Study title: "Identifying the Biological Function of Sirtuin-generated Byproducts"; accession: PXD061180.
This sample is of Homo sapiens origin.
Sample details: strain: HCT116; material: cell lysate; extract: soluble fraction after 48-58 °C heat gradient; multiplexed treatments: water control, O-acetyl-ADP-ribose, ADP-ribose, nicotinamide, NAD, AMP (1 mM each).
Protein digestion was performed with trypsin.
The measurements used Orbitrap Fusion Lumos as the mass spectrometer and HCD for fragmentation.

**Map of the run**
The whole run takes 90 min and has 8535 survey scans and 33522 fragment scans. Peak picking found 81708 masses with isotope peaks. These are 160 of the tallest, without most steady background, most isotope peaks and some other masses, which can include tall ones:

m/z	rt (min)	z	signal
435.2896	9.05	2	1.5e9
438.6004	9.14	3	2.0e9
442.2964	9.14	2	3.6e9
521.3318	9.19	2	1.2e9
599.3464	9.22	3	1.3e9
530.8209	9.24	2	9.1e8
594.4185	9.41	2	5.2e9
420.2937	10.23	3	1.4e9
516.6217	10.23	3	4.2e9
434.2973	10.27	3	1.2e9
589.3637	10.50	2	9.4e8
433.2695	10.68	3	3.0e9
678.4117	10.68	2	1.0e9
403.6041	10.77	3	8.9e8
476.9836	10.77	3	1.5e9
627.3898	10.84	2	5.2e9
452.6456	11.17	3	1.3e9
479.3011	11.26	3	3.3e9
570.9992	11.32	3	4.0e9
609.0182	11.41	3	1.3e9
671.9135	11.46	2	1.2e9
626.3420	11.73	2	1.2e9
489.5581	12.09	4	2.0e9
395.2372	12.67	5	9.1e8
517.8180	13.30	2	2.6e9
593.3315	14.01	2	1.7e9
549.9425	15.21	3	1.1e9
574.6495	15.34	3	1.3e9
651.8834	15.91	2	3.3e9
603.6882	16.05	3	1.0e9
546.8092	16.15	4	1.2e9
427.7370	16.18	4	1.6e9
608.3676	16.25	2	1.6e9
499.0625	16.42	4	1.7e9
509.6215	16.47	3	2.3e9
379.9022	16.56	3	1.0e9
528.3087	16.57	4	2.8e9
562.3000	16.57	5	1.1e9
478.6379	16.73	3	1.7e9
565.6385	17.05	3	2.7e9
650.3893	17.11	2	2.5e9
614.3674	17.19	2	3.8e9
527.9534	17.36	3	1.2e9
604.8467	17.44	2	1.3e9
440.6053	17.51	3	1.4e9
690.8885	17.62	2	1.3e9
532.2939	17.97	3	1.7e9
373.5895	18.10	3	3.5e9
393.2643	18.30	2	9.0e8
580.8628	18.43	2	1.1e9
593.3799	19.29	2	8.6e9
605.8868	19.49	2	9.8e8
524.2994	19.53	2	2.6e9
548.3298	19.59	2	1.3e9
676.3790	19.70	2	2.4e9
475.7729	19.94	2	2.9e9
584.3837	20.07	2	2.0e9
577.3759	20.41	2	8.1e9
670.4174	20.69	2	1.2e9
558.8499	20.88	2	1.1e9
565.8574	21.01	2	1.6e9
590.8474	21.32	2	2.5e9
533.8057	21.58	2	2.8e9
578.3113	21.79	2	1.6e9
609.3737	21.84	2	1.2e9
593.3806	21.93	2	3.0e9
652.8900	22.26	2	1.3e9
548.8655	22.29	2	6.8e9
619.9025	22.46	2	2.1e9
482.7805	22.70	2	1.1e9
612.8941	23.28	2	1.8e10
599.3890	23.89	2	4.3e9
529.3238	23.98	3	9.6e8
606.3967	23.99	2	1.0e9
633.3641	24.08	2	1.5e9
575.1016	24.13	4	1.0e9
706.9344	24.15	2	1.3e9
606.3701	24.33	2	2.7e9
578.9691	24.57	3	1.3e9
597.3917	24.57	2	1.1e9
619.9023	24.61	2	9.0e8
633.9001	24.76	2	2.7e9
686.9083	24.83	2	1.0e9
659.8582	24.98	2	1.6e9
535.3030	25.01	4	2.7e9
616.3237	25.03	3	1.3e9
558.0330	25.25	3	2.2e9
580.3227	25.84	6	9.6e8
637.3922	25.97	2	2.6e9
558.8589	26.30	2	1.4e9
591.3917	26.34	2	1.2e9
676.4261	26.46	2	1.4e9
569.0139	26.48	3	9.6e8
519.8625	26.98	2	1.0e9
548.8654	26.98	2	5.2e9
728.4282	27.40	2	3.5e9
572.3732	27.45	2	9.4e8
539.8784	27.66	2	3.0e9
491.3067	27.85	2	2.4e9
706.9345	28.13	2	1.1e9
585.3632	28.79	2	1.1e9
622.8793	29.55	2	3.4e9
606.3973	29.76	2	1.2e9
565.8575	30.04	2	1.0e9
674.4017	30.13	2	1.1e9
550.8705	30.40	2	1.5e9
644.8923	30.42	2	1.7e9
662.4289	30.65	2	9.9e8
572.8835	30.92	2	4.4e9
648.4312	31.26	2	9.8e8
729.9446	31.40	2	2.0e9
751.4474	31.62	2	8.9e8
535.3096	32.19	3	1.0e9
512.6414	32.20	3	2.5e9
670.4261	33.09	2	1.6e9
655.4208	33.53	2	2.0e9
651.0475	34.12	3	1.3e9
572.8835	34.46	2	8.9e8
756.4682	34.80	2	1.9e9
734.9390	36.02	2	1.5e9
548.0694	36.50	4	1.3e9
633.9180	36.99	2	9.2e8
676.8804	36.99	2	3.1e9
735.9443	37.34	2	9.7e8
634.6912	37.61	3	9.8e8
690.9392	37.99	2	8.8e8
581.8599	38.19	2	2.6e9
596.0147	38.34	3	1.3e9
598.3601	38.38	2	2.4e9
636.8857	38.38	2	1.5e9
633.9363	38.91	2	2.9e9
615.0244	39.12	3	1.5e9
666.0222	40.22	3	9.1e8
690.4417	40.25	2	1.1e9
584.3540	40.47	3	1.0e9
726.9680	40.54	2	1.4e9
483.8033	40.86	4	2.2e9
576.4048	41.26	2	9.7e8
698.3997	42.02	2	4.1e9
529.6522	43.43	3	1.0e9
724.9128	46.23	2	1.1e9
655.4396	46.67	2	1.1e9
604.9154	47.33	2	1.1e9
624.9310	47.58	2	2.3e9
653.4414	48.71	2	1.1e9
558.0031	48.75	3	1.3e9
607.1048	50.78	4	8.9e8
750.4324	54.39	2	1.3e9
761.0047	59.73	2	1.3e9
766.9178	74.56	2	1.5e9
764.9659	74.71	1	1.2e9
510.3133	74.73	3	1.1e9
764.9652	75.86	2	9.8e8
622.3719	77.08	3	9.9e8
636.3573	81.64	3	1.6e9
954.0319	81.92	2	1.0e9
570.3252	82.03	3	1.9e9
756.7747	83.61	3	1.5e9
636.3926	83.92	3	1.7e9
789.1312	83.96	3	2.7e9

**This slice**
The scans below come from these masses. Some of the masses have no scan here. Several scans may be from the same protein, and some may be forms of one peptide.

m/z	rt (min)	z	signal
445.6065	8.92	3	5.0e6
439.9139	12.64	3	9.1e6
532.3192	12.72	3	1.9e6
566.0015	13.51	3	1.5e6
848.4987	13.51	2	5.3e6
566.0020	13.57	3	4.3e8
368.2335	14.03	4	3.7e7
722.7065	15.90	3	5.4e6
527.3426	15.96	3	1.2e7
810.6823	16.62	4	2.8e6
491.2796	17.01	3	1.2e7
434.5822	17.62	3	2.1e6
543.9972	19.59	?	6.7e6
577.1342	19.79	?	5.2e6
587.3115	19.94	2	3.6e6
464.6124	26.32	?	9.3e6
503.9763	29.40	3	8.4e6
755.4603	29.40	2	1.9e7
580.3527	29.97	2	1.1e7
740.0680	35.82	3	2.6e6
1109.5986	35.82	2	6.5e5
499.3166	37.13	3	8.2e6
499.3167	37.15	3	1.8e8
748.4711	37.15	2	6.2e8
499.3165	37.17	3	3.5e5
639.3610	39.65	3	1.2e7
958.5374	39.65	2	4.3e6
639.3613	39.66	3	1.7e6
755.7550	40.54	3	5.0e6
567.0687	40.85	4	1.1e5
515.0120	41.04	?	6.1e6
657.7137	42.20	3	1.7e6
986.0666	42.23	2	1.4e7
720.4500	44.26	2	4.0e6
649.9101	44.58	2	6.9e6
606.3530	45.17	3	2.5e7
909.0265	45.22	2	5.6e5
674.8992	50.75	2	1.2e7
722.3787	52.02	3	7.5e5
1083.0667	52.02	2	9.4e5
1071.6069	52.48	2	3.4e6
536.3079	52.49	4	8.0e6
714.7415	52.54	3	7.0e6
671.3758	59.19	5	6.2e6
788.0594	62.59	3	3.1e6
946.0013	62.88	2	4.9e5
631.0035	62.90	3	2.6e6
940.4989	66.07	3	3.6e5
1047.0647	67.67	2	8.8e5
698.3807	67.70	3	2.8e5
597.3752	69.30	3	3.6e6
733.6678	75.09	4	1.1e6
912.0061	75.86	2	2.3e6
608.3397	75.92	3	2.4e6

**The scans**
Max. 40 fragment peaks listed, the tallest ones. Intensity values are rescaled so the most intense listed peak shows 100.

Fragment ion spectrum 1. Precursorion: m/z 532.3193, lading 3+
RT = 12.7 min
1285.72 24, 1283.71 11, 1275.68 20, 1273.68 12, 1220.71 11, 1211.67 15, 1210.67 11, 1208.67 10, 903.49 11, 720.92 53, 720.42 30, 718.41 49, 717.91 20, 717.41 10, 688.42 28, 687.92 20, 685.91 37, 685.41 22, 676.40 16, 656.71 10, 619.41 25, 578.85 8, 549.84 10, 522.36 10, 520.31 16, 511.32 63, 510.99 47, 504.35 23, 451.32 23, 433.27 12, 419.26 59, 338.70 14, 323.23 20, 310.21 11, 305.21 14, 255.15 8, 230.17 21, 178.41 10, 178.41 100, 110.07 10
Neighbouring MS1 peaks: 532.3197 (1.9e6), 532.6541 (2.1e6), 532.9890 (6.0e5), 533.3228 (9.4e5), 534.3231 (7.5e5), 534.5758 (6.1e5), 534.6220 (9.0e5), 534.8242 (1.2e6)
Top hit: [TMTpro]-SQVGAASAPAK[TMTpro]
Reliability: 0.75
What each peak is:
451.32: y1
522.36: y2
619.41: y3
310.21: y3++
520.31: b2
676.40: b4
504.35: y2-H2O
305.21: whole tag

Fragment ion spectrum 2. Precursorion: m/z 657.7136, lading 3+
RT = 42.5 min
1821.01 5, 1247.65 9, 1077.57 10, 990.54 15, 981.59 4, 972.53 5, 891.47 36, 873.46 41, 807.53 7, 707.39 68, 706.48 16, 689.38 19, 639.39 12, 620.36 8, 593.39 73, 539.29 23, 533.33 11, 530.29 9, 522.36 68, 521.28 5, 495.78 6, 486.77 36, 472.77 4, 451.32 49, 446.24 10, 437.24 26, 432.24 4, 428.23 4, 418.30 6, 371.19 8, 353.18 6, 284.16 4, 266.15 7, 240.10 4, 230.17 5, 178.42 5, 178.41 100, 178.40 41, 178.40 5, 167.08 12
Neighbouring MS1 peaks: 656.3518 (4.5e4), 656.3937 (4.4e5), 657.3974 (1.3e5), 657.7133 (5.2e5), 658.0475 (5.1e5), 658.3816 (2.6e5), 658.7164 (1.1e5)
Top hit: [TMTpro]-LDSSPSVSSTLAAK[TMTpro]
Reliability: 0.99
What each peak is:
451.32: y1
522.36: y2
593.39: y3
706.48: y4
807.53: y5
981.59: y7
418.30: b1
533.33: b2
620.36: b3
707.39: b4
891.47: b6
990.54: b7
1077.57: b8
689.38: b4-H2O
873.46: b6-H2O
972.53: b7-H2O
1247.65: b10-H2O
266.15: int. PSV-H2O
284.16: int. PSV
371.19: int. SPSV

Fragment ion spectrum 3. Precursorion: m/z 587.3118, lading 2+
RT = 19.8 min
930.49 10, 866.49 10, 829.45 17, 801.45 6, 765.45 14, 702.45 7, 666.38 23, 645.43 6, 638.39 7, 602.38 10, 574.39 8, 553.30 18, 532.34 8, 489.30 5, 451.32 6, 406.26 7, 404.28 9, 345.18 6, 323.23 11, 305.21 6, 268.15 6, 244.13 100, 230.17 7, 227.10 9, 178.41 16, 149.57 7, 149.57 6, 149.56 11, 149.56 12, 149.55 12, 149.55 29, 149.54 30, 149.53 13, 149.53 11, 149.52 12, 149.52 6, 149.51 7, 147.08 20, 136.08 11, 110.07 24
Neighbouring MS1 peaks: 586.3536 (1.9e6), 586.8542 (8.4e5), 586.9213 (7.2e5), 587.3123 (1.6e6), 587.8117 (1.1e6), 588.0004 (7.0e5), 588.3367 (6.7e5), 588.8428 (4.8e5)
Top hit: [TMTpro]-TM[Oxidation]LYTPQ
Reliability: 0.99
What each peak is:
147.08: y1
244.13: y2
345.18: y3
406.26: b1
553.30: b2
666.38: b3
829.45: b4
930.49: b5
227.10: y2-NH3
489.30: b2-CH4SO
602.38: b3-CH4SO
765.45: b4-CH4SO
866.49: b5-CH4SO
638.39: a3
801.45: a4
136.08: imm. Y
305.21: whole tag

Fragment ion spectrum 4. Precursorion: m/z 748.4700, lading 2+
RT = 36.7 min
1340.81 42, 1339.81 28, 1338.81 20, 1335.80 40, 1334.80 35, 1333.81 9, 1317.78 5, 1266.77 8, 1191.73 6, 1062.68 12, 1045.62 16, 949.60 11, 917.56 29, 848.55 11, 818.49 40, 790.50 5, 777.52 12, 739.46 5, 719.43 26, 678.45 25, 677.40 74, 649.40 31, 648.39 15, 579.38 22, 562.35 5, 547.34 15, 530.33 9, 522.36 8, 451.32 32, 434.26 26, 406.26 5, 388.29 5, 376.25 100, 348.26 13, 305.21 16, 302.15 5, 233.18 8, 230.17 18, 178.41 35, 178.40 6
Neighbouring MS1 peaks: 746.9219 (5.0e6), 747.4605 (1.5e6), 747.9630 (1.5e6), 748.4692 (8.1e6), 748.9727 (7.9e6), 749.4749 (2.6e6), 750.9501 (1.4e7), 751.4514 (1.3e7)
Top hit: [TMTpro]-ELTAVVQK[TMTpro]
Reliability: 0.99
What each peak is:
451.32: y1
579.38: y2
678.45: y3
777.52: y4
848.55: y5
949.60: y6
1062.68: y7
434.26: b1
547.34: b2
648.39: b3
719.43: b4
818.49: b5
917.56: b6
1045.62: b7
562.35: y2-NH3
406.26: a1
790.50: a5
739.46: precursor-H2O++
305.21: whole tag

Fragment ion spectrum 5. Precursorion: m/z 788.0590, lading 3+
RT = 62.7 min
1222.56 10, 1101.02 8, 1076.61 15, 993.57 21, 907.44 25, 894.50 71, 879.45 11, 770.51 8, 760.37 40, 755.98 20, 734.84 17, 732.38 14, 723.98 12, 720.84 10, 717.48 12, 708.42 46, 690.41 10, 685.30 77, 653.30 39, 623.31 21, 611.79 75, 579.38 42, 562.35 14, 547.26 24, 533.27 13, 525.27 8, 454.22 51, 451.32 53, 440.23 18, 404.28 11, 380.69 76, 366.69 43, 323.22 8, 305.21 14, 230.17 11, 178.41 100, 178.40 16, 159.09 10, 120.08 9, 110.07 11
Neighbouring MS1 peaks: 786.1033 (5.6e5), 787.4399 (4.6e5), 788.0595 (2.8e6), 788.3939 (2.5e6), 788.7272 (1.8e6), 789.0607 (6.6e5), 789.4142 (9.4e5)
Top hit: [TMTpro]-TC[Carbamidomethyl]GHFWEM[Oxidation]VWEQK[TMTpro]
Reliability: 0.99
What each peak is:
451.32: y1
579.38: y2
708.42: y3
894.50: y4
993.57: y5
623.31: b3
760.37: b4
380.69: b4++
907.44: b5
454.22: b5++
547.26: b6++
1222.56: b7
611.79: b7++
685.30: b8++
734.84: b9++
562.35: y2-NH3
690.41: y3-H2O
1076.61: y6-CH4SO
732.38: a4
879.45: a5
110.07: imm. H
120.08: imm. F
159.09: imm. W
305.21: whole tag

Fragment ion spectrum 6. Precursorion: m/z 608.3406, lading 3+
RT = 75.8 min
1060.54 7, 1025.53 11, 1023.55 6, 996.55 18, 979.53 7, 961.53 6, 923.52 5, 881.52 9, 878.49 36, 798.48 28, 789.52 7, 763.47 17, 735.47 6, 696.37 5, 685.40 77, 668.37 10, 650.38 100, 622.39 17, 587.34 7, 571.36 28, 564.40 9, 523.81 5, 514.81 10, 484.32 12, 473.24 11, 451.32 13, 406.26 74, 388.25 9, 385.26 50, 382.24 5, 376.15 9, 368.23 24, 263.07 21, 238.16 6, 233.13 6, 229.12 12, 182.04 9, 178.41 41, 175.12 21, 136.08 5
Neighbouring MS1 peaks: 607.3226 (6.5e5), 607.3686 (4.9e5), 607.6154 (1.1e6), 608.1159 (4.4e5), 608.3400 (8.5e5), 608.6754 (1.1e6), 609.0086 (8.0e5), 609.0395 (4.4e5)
Top hit: [TMTpro]-TPFIDM[Oxidation]INSVPLR
Reliability: 0.99
What each peak is:
175.12: y1
385.26: y3
484.32: y4
571.36: y5
685.40: y6
798.48: y7
1060.54: y9
406.26: b1
650.38: b3
763.47: b4
878.49: b5
1025.53: b6
368.23: y3-NH3
668.37: y6-NH3
881.52: y8-CH4SO
996.55: y9-CH4SO
961.53: b6-CH4SO
622.39: a3
735.47: a4
229.12: int. ID
263.07: int. DM[Oxidation]
376.15: int. IDM[Oxidation]
473.24: int. PFID

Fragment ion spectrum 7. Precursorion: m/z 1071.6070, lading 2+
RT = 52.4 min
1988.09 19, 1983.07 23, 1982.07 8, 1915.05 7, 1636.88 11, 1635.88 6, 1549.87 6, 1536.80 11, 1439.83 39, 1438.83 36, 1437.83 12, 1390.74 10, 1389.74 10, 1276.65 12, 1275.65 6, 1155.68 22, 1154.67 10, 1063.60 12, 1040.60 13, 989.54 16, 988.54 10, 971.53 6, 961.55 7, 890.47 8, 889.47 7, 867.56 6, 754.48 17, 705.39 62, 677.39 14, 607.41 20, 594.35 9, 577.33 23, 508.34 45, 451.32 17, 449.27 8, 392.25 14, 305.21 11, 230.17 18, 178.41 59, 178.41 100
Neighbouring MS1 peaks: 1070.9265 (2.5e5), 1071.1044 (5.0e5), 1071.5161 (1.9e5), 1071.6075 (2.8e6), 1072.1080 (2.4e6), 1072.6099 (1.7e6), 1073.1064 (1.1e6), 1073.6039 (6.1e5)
Top hit: [TMTpro]-SGQQPSVGTEIFVGK[TMTpro]
Reliability: 0.99
What each peak is:
451.32: y1
508.34: y2
607.41: y3
754.48: y4
867.56: y5
1154.67: y8
1437.83: y11
392.25: b1
449.27: b2
577.33: b3
705.39: b4
889.47: b6
988.54: b7
1275.65: b10
677.39: a4
305.21: whole tag

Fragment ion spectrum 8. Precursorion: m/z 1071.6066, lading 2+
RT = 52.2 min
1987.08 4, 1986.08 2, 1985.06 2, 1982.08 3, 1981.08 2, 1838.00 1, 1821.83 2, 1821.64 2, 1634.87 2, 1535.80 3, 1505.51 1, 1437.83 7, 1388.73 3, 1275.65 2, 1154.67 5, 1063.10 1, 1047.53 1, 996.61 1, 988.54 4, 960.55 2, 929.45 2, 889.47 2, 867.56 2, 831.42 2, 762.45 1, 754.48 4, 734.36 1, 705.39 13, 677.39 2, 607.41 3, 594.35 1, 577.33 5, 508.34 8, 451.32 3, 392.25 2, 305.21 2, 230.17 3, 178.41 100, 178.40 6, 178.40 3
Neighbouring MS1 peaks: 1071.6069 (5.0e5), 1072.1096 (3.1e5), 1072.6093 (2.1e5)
Same precursor as scan 7 and at about the same time. Shared peaks include that scan's b10, y1, y2, y3, y4, y5, y8 and y11.
Top hit: [TMTpro]-SGQQPSVGTEIFVGK[TMTpro]
Reliability: 0.99
What each peak is:
451.32: y1
508.34: y2
607.41: y3
754.48: y4
867.56: y5
996.61: y6
1154.67: y8
1437.83: y11
392.25: b1
577.33: b3
705.39: b4
889.47: b6
988.54: b7
1275.65: b10
1388.73: b11
1535.80: b12
1634.87: b13
677.39: a4
960.55: a7
1063.10: precursor-NH3++
305.21: whole tag

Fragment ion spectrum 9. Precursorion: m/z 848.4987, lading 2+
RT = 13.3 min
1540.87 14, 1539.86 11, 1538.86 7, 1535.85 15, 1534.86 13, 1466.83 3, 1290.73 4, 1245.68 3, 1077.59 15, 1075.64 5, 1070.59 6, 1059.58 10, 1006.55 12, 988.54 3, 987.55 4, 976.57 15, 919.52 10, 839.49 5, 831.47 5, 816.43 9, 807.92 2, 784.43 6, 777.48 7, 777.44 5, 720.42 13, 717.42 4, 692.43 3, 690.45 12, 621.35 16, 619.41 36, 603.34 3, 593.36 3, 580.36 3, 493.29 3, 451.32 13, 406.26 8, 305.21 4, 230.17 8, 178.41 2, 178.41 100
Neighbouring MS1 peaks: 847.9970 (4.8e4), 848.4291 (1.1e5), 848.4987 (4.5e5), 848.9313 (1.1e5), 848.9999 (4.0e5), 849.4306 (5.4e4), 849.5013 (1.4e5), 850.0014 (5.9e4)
Top hit: [TMTpro]-TSQVGAASAPAK[TMTpro]
Reliability: 0.99
What each peak is:
451.32: y1
619.41: y3
690.45: y4
777.48: y5
976.57: y8
1075.64: y9
1290.73: y11
406.26: b1
493.29: b2
621.35: b3
720.42: b4
777.44: b5
919.52: b7
1006.55: b8
1077.59: b9
1245.68: b11
603.34: b3-H2O
988.54: b8-H2O
1059.58: b9-H2O
593.36: a3
692.43: a4
839.49: precursor-H2O++
305.21: whole tag

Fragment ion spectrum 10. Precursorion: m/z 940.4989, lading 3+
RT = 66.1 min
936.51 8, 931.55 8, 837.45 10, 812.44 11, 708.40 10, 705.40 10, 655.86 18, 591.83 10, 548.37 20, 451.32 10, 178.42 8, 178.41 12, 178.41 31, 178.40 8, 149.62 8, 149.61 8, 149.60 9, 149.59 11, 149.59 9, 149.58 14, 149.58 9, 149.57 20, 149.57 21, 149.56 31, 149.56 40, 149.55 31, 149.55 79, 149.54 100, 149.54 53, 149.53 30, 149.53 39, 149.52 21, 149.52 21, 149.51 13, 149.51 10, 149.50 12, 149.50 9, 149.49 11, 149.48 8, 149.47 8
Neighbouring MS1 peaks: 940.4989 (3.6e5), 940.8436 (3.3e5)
Top hit: [TMTpro]-NVQALTHNQVVDM[Oxidation]LVEC[Carbamidomethyl]PK[TMTpro]
Reliability: 0.90
What each peak is:
451.32: y1
548.37: y2
708.40: y3
837.45: y4
936.51: y5
931.55: b6
591.83: b8++
655.86: b9++
705.40: b10++
812.44: b12++

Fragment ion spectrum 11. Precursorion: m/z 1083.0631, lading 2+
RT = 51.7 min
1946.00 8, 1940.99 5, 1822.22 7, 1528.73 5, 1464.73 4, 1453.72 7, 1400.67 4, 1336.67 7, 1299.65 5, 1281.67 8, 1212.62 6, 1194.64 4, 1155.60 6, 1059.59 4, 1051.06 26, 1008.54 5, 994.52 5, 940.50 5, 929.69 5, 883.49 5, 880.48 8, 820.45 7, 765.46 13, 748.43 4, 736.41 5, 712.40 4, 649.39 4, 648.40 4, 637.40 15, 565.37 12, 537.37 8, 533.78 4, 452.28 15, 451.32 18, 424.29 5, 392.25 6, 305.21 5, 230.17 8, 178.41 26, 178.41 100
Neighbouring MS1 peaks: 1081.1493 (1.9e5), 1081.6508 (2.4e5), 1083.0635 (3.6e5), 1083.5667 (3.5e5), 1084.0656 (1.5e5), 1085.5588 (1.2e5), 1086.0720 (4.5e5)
Top hit: [TMTpro]-FIM[Oxidation]GDSSVQDQWK[TMTpro]
Reliability: 0.99
What each peak is:
451.32: y1
637.40: y2
765.46: y3
880.48: y4
1008.54: y5
1194.64: y7
1281.67: y8
1453.72: y10
452.28: b1
565.37: b2
712.40: b3
1400.67: b10
1528.73: b11
748.43: y3-NH3
648.40: b3-CH4SO
820.45: b5-CH4SO
994.52: b7-CH4SO
1336.67: b10-CH4SO
1464.73: b11-CH4SO
424.29: a1
537.37: a2
1051.06: precursor-CH4SO++
305.21: whole tag

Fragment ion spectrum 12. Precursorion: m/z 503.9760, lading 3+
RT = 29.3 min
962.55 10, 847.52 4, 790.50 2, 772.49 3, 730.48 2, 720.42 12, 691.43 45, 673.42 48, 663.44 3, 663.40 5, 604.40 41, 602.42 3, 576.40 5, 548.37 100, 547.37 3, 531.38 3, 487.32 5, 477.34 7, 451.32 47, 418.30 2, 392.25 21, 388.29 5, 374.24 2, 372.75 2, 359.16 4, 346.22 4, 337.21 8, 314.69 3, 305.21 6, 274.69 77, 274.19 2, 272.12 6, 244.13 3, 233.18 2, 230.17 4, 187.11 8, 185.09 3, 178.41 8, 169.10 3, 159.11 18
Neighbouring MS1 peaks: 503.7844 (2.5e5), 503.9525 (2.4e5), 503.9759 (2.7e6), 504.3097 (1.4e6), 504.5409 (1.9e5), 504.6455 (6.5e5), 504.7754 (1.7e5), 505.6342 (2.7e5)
Top hit: [TMTpro]-SIVSVGDPK[TMTpro]
Reliability: 0.99
What each peak is:
451.32: y1
548.37: y2
274.69: y2++
663.40: y3
720.42: y4
392.25: b1
604.40: b3
691.43: b4
790.50: b5
847.52: b6
962.55: b7
487.32: b2-H2O
673.42: b4-H2O
772.49: b5-H2O
477.34: a2
576.40: a3
663.44: a4
159.11: int. VS-CO
169.10: int. VS-H2O
187.11: int. VS
244.13: int. SVG
272.12: int. VGD
359.16: int. SVGD
305.21: whole tag

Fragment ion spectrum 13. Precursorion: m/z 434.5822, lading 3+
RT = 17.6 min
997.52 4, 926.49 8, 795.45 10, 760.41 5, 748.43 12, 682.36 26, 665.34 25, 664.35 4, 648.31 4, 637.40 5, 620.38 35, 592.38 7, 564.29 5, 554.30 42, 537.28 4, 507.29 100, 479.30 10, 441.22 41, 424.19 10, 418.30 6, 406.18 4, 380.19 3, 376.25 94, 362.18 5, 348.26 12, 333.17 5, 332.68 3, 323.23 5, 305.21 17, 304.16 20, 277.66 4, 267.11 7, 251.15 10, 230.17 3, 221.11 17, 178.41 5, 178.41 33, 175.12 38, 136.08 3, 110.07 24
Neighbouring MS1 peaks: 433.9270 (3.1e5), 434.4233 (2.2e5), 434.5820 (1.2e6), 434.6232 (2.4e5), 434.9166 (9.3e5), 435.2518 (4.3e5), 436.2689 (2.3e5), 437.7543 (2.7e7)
Top hit: [TMTpro]-AMLQLHER
Reliability: 0.99
What each peak is:
175.12: y1
304.16: y2
441.22: y3
221.11: y3++
554.30: y4
277.66: y4++
682.36: y5
795.45: y6
926.49: y7
376.25: b1
507.29: b2
620.38: b3
748.43: b4
424.19: y3-NH3
537.28: y4-NH3
664.35: y5-H2O
665.34: y5-NH3
332.68: y5-H2O++
333.17: y5-NH3++
348.26: a1
479.30: a2
592.38: a3
251.15: int. LH
267.11: int. HE
362.18: int. LHE-H2O
380.19: int. LHE
110.07: imm. H
305.21: whole tag

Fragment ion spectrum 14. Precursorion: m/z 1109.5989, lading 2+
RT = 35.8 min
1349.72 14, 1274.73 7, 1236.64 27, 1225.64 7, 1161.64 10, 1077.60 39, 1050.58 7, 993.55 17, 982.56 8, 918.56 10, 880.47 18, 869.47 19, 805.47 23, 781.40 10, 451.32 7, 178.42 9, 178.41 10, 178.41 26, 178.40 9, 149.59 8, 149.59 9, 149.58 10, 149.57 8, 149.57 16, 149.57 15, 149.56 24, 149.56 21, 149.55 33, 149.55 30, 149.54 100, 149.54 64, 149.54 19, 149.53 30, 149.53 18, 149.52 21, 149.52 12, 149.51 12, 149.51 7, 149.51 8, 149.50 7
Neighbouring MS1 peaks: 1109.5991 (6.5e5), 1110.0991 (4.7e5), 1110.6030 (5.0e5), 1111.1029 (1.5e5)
Top hit: [TMTpro]-STNSSVLGADLPSSM[Oxidation]K[TMTpro]
Reliability: 0.90
What each peak is:
451.32: y1
869.47: y5
982.56: y6
1225.64: y9
781.40: b5
880.47: b6
993.55: b7
1050.58: b8
1236.64: b10
1349.72: b11
805.47: y5-CH4SO
918.56: y6-CH4SO
1161.64: y9-CH4SO
1274.73: y10-CH4SO
1077.60: precursor-CH4SO++

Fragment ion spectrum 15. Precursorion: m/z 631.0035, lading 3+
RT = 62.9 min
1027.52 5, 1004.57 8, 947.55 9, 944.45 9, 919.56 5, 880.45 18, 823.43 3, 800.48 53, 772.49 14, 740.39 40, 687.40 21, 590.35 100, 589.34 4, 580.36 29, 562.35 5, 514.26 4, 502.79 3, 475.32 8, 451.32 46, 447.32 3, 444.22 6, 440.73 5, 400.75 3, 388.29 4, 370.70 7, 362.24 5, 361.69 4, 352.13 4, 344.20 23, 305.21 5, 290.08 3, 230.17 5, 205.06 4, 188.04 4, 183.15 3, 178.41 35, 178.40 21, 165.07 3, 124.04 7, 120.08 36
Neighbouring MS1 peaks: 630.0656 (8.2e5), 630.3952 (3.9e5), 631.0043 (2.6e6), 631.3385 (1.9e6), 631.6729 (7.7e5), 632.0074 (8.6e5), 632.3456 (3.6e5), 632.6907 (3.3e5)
Top hit: [TMTpro]-GLDPLFGM[Oxidation]C[Carbamidomethyl]EK[TMTpro]
Reliability: 0.99
What each peak is:
451.32: y1
580.36: y2
740.39: y3
370.70: y3++
444.22: y4++
944.45: y5
362.24: b1
475.32: b2
590.35: b3
687.40: b4
800.48: b5
947.55: b6
1004.57: b7
361.69: y3-H2O++
823.43: y4-CH4SO
880.45: y5-CH4SO
1027.52: y6-CH4SO
447.32: a2
562.35: a3
772.49: a5
919.56: a6
205.06: int. GM[Oxidation]
290.08: int. C[Carbamidomethyl]E
352.13: int. FGM[Oxidation]
120.08: imm. F
305.21: whole tag

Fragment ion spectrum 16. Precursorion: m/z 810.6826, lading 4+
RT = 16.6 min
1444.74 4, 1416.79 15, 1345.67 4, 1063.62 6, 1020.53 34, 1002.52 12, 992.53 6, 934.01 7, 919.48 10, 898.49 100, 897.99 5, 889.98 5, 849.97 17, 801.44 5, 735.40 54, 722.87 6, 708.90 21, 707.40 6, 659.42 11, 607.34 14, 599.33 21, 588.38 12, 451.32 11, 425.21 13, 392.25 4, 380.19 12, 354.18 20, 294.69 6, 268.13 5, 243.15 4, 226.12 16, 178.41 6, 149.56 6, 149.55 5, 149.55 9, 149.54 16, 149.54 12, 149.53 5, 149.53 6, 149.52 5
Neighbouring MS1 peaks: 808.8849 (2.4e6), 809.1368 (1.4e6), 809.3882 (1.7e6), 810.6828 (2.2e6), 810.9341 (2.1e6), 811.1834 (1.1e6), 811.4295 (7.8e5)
Top hit: [TMTpro]-SSQQPSTPQQAPPGQPQQGTFVAHK[TMTpro]
Reliability: 0.99
What each peak is:
451.32: y1
588.38: y2
294.69: y2++
659.42: y3
1063.62: y7
1416.79: y10
708.90: y10++
801.44: y12++
849.97: y13++
898.49: y14++
599.33: y14+++
934.01: y15++
392.25: b1
607.34: b3
735.40: b4
919.48: b6
1020.53: b7
1444.74: b11
889.98: y14-NH3++
1002.52: b7-H2O
707.40: a4
992.53: a7
226.12: int. QP
354.18: int. QQP
380.19: int. PPGQ
425.21: int. PQQA

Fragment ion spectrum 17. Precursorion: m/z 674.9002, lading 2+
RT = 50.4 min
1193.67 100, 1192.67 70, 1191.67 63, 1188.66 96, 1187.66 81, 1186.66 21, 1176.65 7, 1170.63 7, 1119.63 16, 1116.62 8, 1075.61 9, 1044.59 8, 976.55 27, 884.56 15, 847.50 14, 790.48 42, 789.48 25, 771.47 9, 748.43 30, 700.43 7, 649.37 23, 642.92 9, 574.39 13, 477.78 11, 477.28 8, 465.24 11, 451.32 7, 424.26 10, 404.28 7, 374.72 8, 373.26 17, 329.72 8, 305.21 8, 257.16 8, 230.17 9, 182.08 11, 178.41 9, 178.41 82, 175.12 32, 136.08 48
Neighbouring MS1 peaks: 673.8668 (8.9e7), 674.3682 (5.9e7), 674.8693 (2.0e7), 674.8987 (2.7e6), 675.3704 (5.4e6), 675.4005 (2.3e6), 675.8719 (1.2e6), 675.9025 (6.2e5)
Top hit: [TMTpro]-C[Carbamidomethyl]LAVVEVVR
Reliability: 0.99
What each peak is:
175.12: y1
373.26: y3
700.43: y6
771.47: y7
884.56: y8
465.24: b1
649.37: b3
748.43: b4
847.50: b5
976.55: b6
1075.61: b7
257.16: y2-NH3
305.21: whole tag

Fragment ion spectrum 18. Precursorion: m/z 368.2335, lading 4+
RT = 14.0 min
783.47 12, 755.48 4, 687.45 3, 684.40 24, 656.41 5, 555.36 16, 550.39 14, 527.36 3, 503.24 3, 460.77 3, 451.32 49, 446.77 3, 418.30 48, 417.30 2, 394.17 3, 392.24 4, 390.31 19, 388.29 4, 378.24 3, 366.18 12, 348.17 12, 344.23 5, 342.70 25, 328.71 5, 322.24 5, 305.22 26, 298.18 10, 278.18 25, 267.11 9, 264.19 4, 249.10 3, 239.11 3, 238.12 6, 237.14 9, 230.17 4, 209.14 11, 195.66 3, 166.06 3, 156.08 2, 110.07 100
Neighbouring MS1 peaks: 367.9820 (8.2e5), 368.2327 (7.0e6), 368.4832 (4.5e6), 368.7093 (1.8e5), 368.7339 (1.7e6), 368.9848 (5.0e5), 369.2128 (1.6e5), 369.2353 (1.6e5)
Top hit: [TMTpro]-IHEVHVK[TMTpro]
Reliability: 0.99
What each peak is:
451.32: y1
550.39: y2
687.45: y3
344.23: y3++
418.30: b1
555.36: b2
278.18: b2++
684.40: b3
342.70: b3++
783.47: b4
392.24: b4++
460.77: b5++
390.31: a1
527.36: a2
656.41: a3
755.48: a4
209.14: int. VH-CO
237.14: int. VH
239.11: int. HE-CO
249.10: int. HE-H2O
267.11: int. HE
348.17: int. HEV-H2O
366.18: int. HEV
503.24: int. HEVH
110.07: imm. H
305.22: whole tag

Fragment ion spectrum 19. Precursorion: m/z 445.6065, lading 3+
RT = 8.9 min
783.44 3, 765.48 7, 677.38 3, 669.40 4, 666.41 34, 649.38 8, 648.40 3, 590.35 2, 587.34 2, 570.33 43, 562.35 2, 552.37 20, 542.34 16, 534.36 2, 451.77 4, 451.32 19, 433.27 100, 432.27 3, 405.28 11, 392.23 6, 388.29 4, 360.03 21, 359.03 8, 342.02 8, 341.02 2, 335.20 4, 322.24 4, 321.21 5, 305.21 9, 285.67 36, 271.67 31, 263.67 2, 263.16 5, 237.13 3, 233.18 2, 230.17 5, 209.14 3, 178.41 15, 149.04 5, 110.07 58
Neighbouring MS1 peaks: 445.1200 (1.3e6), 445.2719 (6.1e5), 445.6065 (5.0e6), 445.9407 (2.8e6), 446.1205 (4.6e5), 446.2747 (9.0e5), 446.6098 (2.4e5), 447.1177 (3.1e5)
Top hit: [TMTpro]-QHVGGTK[TMTpro]
Reliability: 0.95
What each peak is:
451.32: y1
552.37: y2
666.41: y4
765.48: y5
451.77: y6++
433.27: b1
570.33: b2
285.67: b2++
669.40: b3
335.20: b3++
783.44: b5
392.23: b5++
534.36: y2-H2O
648.40: y4-H2O
649.38: y4-NH3
405.28: a1
542.34: a2
209.14: int. HV-CO
237.13: int. HV
110.07: imm. H
305.21: whole tag

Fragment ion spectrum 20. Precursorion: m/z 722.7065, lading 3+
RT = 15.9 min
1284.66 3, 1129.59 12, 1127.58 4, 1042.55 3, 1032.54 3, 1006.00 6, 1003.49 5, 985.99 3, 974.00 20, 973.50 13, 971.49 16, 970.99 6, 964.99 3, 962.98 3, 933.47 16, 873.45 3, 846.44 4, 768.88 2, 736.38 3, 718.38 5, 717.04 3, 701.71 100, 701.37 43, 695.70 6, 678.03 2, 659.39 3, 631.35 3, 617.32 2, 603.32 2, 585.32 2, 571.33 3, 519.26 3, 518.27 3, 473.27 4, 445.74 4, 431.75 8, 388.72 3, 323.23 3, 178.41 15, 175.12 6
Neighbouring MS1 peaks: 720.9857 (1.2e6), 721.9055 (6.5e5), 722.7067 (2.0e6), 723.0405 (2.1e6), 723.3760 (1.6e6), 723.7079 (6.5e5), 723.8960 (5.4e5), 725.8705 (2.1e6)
Top hit: [TMTpro]-RWENM[Oxidation]PVSQSLQTNR
Reliability: 0.99
What each peak is:
175.12: y1
518.27: y4
631.35: y5
718.38: y6
846.44: y7
933.47: y8
1032.54: y9
1129.59: y10
388.72: b3++
445.74: b4++
519.26: b5++
617.32: b7++
873.45: b4-NH3
701.37: precursor-CH4SO+++
717.04: precursor-NH3+++
701.71: precursor-CH4SO+++ 13C

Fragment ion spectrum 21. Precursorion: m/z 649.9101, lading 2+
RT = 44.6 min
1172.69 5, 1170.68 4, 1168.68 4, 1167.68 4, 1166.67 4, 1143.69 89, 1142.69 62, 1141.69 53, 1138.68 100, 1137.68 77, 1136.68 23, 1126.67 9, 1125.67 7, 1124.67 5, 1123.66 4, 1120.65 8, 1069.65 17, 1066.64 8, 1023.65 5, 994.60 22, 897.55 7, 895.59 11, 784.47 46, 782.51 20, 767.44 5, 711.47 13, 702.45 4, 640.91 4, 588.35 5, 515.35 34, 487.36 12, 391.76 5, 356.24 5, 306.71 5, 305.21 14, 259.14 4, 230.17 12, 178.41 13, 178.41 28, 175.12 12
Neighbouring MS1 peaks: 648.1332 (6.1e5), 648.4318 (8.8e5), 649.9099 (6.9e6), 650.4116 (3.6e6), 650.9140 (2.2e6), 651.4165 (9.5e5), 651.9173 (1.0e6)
Top hit: [TMTpro]-PLPVALQTR
Reliability: 0.99
What each peak is:
175.12: y1
588.35: y5
784.47: y7
897.55: y8
515.35: b2
711.47: b4
782.51: b5
895.59: b6
1023.65: b7
259.14: y2-NH3
767.44: y7-NH3
487.36: a2
640.91: precursor-H2O++
305.21: whole tag

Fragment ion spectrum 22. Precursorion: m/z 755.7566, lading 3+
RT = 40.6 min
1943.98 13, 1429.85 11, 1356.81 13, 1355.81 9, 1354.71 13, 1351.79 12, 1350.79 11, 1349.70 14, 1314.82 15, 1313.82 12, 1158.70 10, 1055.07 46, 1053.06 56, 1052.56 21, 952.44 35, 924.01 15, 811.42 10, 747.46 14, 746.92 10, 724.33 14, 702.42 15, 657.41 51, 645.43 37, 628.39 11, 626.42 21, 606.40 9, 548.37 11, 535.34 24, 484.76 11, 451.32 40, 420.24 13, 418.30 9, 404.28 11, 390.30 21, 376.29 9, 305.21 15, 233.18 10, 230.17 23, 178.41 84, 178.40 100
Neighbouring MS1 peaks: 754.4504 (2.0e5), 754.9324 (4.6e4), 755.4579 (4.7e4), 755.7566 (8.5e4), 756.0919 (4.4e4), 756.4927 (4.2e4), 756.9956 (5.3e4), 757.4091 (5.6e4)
Top hit: [TMTpro]-DC[Carbamidomethyl]GSLN[Deamidated]GTQILRPPK[TMTpro]
Reliability: 0.90
What each peak is:
451.32: y1
548.37: y2
645.43: y3
1313.82: y9
657.41: y9++
420.24: b1
724.33: b4
952.44: b6
628.39: y3-NH3
305.21: whole tag
1314.82: y9 13C

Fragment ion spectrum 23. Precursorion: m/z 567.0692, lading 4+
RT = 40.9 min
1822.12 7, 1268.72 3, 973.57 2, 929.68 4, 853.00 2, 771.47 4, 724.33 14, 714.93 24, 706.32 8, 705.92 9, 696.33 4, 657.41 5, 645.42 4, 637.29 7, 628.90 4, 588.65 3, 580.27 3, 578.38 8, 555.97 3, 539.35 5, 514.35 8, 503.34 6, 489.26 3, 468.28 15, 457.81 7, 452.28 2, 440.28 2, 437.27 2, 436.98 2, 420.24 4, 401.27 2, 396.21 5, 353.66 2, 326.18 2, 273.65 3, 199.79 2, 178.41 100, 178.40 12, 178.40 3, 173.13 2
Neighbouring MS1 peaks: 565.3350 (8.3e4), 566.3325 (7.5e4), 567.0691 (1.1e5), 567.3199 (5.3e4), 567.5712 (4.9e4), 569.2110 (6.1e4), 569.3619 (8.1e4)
Same neutral mass as scan 22, in a different charge state and at about the same time. The peaks in common include scan 22's b1, b4, y3 and y9++.
Top hit: [TMTpro]-DC[Carbamidomethyl]GSLN[Deamidated]GTQILRPPK[TMTpro]
Reliability: 0.90
What each peak is:
645.42: y3
401.27: y4++
457.81: y5++
514.35: y6++
578.38: y7++
628.90: y8++
657.41: y9++
714.93: y10++
771.47: y11++
420.24: b1
580.27: b2
637.29: b3
724.33: b4
705.92: y10-H2O++
706.32: b4-H2O
696.33: a4

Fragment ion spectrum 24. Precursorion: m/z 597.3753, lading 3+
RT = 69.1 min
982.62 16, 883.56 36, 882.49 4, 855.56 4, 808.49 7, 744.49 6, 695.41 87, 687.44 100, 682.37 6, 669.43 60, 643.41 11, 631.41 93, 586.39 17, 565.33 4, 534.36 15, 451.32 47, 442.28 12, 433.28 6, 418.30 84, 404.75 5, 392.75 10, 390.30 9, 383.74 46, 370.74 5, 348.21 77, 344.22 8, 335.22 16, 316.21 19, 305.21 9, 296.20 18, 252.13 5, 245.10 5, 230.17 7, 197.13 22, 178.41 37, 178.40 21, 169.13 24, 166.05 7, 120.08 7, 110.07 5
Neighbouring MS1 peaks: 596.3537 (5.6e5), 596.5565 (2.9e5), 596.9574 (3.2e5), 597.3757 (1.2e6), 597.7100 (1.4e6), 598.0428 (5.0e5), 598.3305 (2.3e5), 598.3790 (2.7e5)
Top hit: [TMTpro]-IPATPVVIPM[Oxidation]K[TMTpro]
Reliability: 0.99
What each peak is:
451.32: y1
695.41: y3
348.21: y3++
808.49: y4
404.75: y4++
418.30: b1
586.39: b3
687.44: b4
883.56: b6
982.62: b7
534.36: y2-CH4SO
631.41: y3-CH4SO
316.21: y3-CH4SO++
744.49: y4-CH4SO
669.43: b4-H2O
390.30: a1
855.56: a6
169.13: int. PV-CO
197.13: int. PV
245.10: int. PM[Oxidation]
296.20: int. PVV
565.33: int. PATPVV
305.21: whole tag

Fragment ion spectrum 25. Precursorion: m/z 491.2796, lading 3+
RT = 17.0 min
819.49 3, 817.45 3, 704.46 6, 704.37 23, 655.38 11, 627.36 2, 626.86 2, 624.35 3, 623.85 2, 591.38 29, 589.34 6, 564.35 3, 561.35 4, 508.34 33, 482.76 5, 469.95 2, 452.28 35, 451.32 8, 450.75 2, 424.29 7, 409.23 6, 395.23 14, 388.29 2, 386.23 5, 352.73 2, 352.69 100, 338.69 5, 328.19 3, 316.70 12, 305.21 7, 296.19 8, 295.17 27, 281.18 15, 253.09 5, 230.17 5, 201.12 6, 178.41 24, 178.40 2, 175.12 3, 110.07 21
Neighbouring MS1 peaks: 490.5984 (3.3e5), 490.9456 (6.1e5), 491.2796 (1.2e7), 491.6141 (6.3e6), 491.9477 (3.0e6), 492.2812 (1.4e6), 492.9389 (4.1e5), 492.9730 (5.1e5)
Top hit: [TMTpro]-FHDIM[Oxidation]GK[TMTpro]
Reliability: 0.99
What each peak is:
451.32: y1
508.34: y2
655.38: y3
328.19: y3++
452.28: b1
589.34: b2
295.17: b2++
704.37: b3
352.69: b3++
817.45: b4
409.23: b4++
591.38: y3-CH4SO
296.19: y3-CH4SO++
704.46: y4-CH4SO
819.49: y5-CH4SO
424.29: a1
561.35: a2
469.95: precursor-CH4SO+++
253.09: int. HD
110.07: imm. H
305.21: whole tag

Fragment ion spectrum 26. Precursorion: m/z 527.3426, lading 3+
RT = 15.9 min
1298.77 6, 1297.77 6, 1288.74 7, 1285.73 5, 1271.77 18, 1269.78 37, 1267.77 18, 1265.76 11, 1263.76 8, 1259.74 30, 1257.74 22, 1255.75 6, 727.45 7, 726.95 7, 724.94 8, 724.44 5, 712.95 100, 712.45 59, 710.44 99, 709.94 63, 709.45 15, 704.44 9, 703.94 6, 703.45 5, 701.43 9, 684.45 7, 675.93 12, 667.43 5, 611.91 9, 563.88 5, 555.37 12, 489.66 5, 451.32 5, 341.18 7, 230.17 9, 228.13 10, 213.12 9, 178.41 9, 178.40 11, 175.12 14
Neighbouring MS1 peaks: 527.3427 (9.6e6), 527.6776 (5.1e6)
Top hit: [Acetyl]-AVQISK[TMTpro]K[TMTpro]R
Reliability: 0.90
What each peak is:
175.12: y1
563.88: y4++
684.45: y6++
489.66: y7+++
213.12: b2
341.18: b3
555.37: y4-NH3++
611.91: y5-NH3++
675.93: y6-NH3++

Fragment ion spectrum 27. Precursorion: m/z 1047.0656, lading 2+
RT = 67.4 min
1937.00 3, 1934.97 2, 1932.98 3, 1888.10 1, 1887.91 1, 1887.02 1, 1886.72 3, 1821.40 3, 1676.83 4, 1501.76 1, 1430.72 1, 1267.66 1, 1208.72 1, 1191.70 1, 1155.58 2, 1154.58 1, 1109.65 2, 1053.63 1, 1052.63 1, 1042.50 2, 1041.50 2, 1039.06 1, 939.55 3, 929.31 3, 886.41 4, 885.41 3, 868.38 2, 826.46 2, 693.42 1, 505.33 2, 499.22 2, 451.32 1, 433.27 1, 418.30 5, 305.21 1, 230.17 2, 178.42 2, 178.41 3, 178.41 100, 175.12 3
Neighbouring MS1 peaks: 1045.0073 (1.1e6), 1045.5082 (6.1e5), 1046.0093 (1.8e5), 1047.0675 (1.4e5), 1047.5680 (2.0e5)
Top hit: [TMTpro]-LSSAYLLGVPGSEQPDR
Reliability: 0.99
What each peak is:
175.12: y1
885.41: y8
1041.50: y10
1154.58: y11
1267.66: y12
1430.72: y13
1501.76: y14
418.30: b1
505.33: b2
826.46: b5
939.55: b6
1052.63: b7
1109.65: b8
1208.72: b9
868.38: y8-NH3
305.21: whole tag
886.41: y8 13C
1042.50: y10 13C
1053.63: b7 13C
1155.58: y11 13C

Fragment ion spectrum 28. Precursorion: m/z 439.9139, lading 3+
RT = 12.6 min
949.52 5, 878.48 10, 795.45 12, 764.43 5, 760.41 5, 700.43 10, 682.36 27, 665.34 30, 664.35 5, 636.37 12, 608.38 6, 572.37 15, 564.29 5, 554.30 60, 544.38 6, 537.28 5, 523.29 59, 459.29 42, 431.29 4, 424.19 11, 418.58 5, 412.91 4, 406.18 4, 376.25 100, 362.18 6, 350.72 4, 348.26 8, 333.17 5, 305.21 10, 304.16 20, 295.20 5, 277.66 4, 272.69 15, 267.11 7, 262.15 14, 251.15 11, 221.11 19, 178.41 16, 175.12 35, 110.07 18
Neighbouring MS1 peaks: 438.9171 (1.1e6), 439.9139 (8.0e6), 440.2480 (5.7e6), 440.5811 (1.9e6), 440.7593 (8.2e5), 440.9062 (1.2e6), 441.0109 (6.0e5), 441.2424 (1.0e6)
Relative to scan 13, this peptide measures about 16.00 Da heavier. Recurring here: scan 13's b1, y1, y2, y3++, y4, y4++, y5 and y6. Shifted by that mass: that scan's b2 to 523.29, b3 to 636.37, b4 to 764.43.
Top hit: [TMTpro]-AM[Oxidation]LQLHER
Reliability: 0.99
What each peak is:
175.12: y1
304.16: y2
221.11: y3++
554.30: y4
277.66: y4++
682.36: y5
795.45: y6
376.25: b1
523.29: b2
636.37: b3
764.43: b4
424.19: y3-NH3
537.28: y4-NH3
664.35: y5-H2O
665.34: y5-NH3
333.17: y5-NH3++
878.48: y7-CH4SO
459.29: b2-CH4SO
572.37: b3-CH4SO
700.43: b4-CH4SO
348.26: a1
608.38: a3
418.58: precursor-CH4SO+++
251.15: int. LH
267.11: int. HE
110.07: imm. H
305.21: whole tag

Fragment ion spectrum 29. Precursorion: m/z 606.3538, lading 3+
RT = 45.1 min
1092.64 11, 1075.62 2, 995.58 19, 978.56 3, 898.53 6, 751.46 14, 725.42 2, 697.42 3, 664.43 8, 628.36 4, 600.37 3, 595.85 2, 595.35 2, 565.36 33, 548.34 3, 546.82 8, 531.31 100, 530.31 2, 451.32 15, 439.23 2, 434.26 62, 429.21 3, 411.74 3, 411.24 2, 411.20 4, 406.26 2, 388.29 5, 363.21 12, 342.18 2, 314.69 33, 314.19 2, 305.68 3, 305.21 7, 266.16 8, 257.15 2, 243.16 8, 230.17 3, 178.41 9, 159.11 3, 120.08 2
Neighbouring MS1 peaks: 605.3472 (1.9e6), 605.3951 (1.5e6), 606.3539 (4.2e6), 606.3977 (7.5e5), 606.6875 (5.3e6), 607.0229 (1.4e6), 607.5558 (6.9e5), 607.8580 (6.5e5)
Top hit: [TMTpro]-EPPPPPFSVNK[TMTpro]
Reliability: 0.99
What each peak is:
451.32: y1
565.36: y2
664.43: y3
751.46: y4
898.53: y5
995.58: y6
1092.64: y7
546.82: y7++
595.35: y8++
434.26: b1
531.31: b2
628.36: b3
725.42: b4
548.34: y2-NH3
978.56: y6-NH3
1075.62: y7-NH3
406.26: a1
600.37: a3
697.42: a4
342.18: int. PPF
429.21: int. PPFS
439.23: int. PPPF
120.08: imm. F
305.21: whole tag
595.85: y8++ 13C

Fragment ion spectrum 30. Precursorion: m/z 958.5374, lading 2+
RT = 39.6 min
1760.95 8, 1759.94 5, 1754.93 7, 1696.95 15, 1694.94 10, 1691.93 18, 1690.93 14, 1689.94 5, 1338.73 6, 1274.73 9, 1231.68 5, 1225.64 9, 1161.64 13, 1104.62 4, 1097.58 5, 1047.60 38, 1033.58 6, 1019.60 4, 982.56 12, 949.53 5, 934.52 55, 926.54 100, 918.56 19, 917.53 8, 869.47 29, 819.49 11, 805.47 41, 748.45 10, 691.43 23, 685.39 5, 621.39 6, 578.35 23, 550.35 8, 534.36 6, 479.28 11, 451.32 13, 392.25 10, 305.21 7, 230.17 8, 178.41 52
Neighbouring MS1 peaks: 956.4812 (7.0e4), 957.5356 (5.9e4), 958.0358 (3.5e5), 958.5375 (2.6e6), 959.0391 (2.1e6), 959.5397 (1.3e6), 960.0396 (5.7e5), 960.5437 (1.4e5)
Against scan 14, this peptide measures about 302.12 Da lighter. Shared peaks include that scan's y1, y5, y6 and y9. Shifted by that mass: that scan's b5 to 479.28 (b2 here), b6 to 578.35 (b3 here), b7 to 691.43 (b4 here), b8 to 748.45 (b5 here), b10 to 934.52 (b7 here).
Top hit: [TMTpro]-SSVLGADLPSSM[Oxidation]K[TMTpro]
Reliability: 0.99
What each peak is:
451.32: y1
685.39: y3
869.47: y5
982.56: y6
1097.58: y7
1225.64: y9
1338.73: y10
392.25: b1
479.28: b2
578.35: b3
691.43: b4
748.45: b5
819.49: b6
934.52: b7
1047.60: b8
1231.68: b10
534.36: y2-CH4SO
621.39: y3-CH4SO
805.47: y5-CH4SO
918.56: y6-CH4SO
1033.58: y7-CH4SO
1104.62: y8-CH4SO
1161.64: y9-CH4SO
1274.73: y10-CH4SO
550.35: a3
1019.60: a8
926.54: precursor-CH4SO++
949.53: precursor-H2O++
305.21: whole tag

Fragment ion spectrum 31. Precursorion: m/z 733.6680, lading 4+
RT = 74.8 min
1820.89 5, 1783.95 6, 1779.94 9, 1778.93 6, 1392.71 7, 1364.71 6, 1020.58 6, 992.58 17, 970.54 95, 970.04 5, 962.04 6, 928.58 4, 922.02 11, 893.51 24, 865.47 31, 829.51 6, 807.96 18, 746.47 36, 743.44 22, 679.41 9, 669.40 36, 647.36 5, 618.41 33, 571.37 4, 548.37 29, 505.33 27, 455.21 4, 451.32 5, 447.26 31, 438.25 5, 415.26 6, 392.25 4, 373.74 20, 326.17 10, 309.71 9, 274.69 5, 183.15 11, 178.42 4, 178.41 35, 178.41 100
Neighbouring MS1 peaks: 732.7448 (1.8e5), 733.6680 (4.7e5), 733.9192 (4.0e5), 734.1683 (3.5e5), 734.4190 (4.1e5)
Top hit: [TMTpro]-SLLQM[Oxidation]VPLDEGASERPLQVPK[TMTpro]
Reliability: 0.99
What each peak is:
451.32: y1
548.37: y2
274.69: y2++
571.37: y7++
679.41: y9++
743.44: y11++
807.96: y12++
865.47: y13++
922.02: y14++
970.54: y15++
647.36: y15+++
392.25: b1
505.33: b2
618.41: b3
746.47: b4
893.51: b5
992.58: b6
962.04: y15-NH3++
829.51: b5-CH4SO
928.58: b6-CH4SO
326.17: int. PLD
455.21: int. PLDE

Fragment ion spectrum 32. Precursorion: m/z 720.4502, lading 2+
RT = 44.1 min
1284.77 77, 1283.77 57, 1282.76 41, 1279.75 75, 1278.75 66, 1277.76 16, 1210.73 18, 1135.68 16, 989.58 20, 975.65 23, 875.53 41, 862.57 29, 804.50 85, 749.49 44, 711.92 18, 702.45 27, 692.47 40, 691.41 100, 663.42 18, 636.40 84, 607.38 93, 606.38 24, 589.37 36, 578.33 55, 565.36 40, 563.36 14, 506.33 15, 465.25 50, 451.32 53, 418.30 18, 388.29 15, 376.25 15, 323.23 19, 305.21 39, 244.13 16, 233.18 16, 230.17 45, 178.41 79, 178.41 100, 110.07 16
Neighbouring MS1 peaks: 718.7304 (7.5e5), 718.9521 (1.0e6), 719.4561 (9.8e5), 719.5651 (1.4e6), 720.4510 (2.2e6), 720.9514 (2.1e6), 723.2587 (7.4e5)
Top hit: [TMTpro]-C[Carbamidomethyl]LLIANK[TMTpro]
Reliability: 0.35
Alternative assignments: [TMTpro]-C[Carbamidomethyl]LLLANK[TMTpro] 0.30; [TMTpro]-C[Carbamidomethyl]LILANK[TMTpro] 0.30
What each peak is, taking the likeliest candidate:
451.32: y1
565.36: y2
636.40: y3
749.49: y4
862.57: y5
975.65: y6
465.25: b1
578.33: b2
691.41: b3
804.50: b4
875.53: b5
989.58: b6
663.42: a3
305.21: whole tag

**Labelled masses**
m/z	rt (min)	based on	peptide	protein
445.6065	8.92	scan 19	[TMTpro]-QHVGGTK[TMTpro]	MDC1
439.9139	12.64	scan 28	[TMTpro]-AM[Oxidation]LQLHER	INTS4
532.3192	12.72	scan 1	[TMTpro]-SQVGAASAPAK[TMTpro] (uncertain)	TCOF1, if the peptide is right
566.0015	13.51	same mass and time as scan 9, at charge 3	[TMTpro]-TSQVGAASAPAK[TMTpro]	TCOF1
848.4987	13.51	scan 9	[TMTpro]-TSQVGAASAPAK[TMTpro]	TCOF1
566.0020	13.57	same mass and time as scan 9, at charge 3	[TMTpro]-TSQVGAASAPAK[TMTpro]	TCOF1
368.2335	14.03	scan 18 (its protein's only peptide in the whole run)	[TMTpro]-IHEVHVK[TMTpro]	FOXRED1 (rests on one peptide)
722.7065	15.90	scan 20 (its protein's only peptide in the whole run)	[TMTpro]-RWENM[Oxidation]PVSQSLQTNR	VPS36 (rests on one peptide)
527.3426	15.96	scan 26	[Acetyl]-AVQISK[TMTpro]K[TMTpro]R	RPS3
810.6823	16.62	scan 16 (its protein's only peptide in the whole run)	[TMTpro]-SSQQPSTPQQAPPGQPQQGTFVAHK[TMTpro]	ZC3H18 (rests on one peptide)
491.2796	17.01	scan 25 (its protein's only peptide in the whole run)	[TMTpro]-FHDIM[Oxidation]GK[TMTpro]	DAZAP1 (rests on one peptide)
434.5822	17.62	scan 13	[TMTpro]-AMLQLHER	INTS4
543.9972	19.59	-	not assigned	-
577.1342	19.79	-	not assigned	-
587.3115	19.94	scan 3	[TMTpro]-TM[Oxidation]LYTPQ	RUVBL1
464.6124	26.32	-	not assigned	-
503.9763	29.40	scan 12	[TMTpro]-SIVSVGDPK[TMTpro]	PAK1 (or a close relative)
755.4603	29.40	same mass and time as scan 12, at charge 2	[TMTpro]-SIVSVGDPK[TMTpro]	PAK1 (or a close relative)
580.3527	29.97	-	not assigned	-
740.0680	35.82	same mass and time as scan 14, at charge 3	[TMTpro]-STNSSVLGADLPSSM[Oxidation]K[TMTpro]	TCOF1
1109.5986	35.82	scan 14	[TMTpro]-STNSSVLGADLPSSM[Oxidation]K[TMTpro]	TCOF1
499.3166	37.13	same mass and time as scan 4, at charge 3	[TMTpro]-ELTAVVQK[TMTpro]	RPS3
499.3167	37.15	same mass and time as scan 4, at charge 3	[TMTpro]-ELTAVVQK[TMTpro]	RPS3
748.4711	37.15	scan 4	[TMTpro]-ELTAVVQK[TMTpro]	RPS3
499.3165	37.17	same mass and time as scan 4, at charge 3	[TMTpro]-ELTAVVQK[TMTpro]	RPS3
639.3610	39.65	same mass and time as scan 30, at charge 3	[TMTpro]-SSVLGADLPSSM[Oxidation]K[TMTpro]	TCOF1
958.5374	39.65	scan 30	[TMTpro]-SSVLGADLPSSM[Oxidation]K[TMTpro]	TCOF1
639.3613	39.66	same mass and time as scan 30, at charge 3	[TMTpro]-SSVLGADLPSSM[Oxidation]K[TMTpro]	TCOF1
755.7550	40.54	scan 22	[TMTpro]-DC[Carbamidomethyl]GSLN[Deamidated]GTQILRPPK[TMTpro]	MDC1
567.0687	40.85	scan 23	[TMTpro]-DC[Carbamidomethyl]GSLN[Deamidated]GTQILRPPK[TMTpro]	MDC1
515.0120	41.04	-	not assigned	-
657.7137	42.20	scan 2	[TMTpro]-LDSSPSVSSTLAAK[TMTpro]	TCOF1
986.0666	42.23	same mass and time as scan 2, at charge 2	[TMTpro]-LDSSPSVSSTLAAK[TMTpro]	TCOF1
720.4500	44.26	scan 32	[TMTpro]-C[Carbamidomethyl]LLIANK[TMTpro] (I or L uncertain)	CARM1 (or a close relative)
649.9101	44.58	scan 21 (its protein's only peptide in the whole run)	[TMTpro]-PLPVALQTR	PQBP1 (rests on one peptide)
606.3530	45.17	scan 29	[TMTpro]-EPPPPPFSVNK[TMTpro]	OCRL
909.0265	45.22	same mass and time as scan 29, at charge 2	[TMTpro]-EPPPPPFSVNK[TMTpro]	OCRL
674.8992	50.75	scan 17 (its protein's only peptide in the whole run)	[TMTpro]-C[Carbamidomethyl]LAVVEVVR	RB1CC1 (rests on one peptide)
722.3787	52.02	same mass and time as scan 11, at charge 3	[TMTpro]-FIM[Oxidation]GDSSVQDQWK[TMTpro]	PTPN1
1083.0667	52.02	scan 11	[TMTpro]-FIM[Oxidation]GDSSVQDQWK[TMTpro]	PTPN1
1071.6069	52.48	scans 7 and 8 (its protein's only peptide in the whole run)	[TMTpro]-SGQQPSVGTEIFVGK[TMTpro]	SYNCRIP (rests on one peptide)
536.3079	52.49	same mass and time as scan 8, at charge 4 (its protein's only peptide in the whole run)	[TMTpro]-SGQQPSVGTEIFVGK[TMTpro]	SYNCRIP (rests on one peptide)
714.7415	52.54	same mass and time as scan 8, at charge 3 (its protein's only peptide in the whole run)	[TMTpro]-SGQQPSVGTEIFVGK[TMTpro]	SYNCRIP (rests on one peptide)
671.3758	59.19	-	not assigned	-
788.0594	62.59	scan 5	[TMTpro]-TC[Carbamidomethyl]GHFWEM[Oxidation]VWEQK[TMTpro]	PTPN1
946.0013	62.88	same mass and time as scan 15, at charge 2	[TMTpro]-GLDPLFGM[Oxidation]C[Carbamidomethyl]EK[TMTpro]	INTS4
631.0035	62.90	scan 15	[TMTpro]-GLDPLFGM[Oxidation]C[Carbamidomethyl]EK[TMTpro]	INTS4
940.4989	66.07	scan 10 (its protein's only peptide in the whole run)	[TMTpro]-NVQALTHNQVVDM[Oxidation]LVEC[Carbamidomethyl]PK[TMTpro]	MAGI1 (rests on one peptide)
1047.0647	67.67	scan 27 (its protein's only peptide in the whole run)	[TMTpro]-LSSAYLLGVPGSEQPDR	ARAP1 (rests on one peptide)
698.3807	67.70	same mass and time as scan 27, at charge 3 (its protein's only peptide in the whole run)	[TMTpro]-LSSAYLLGVPGSEQPDR	ARAP1 (rests on one peptide)
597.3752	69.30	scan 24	[TMTpro]-IPATPVVIPM[Oxidation]K[TMTpro]	MDC1
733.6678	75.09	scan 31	[TMTpro]-SLLQM[Oxidation]VPLDEGASERPLQVPK[TMTpro]	OCRL
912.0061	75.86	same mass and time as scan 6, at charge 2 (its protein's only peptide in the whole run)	[TMTpro]-TPFIDM[Oxidation]INSVPLR	GBA2 (rests on one peptide)
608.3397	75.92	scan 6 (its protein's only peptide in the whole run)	[TMTpro]-TPFIDM[Oxidation]INSVPLR	GBA2 (rests on one peptide)

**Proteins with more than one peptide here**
- Scans 2, 9, 14 and 30: 4 peptides of Treacle protein (TCOF1, Q13428). These scans cover residues 107-122, 368-379 and 1225-1238 of its 1488 residues. Scan 1 may belong here too.
- Scans 4 and 26: 2 peptides of Small ribosomal subunit protein uS3 (RPS3, P23396). These scans cover residues 2-9 and 68-75 of its 243 residues.
- Scans 5 and 11: 2 peptides of Tyrosine-protein phosphatase non-receptor type 1 (PTPN1, P18031). These scans cover residues 91-103 and 280-292 of its 435 residues.
- Scans 13, 15 and 28: 2 peptides of Integrator complex subunit 4 (INTS4, Q96HW7). These scans cover residues 218-225 and 743-753 of its 963 residues.
- Scans 19, 22, 23 and 24: 3 peptides of Mediator of DNA damage checkpoint protein 1 (MDC1, Q14676). These scans cover residues 91-105, 338-348 and 676-682 of its 2089 residues.
- Scans 29 and 31: 2 peptides of Inositol polyphosphate 5-phosphatase OCRL (OCRL, Q01968). These scans cover residues 176-186 and 716-736 of its 901 residues.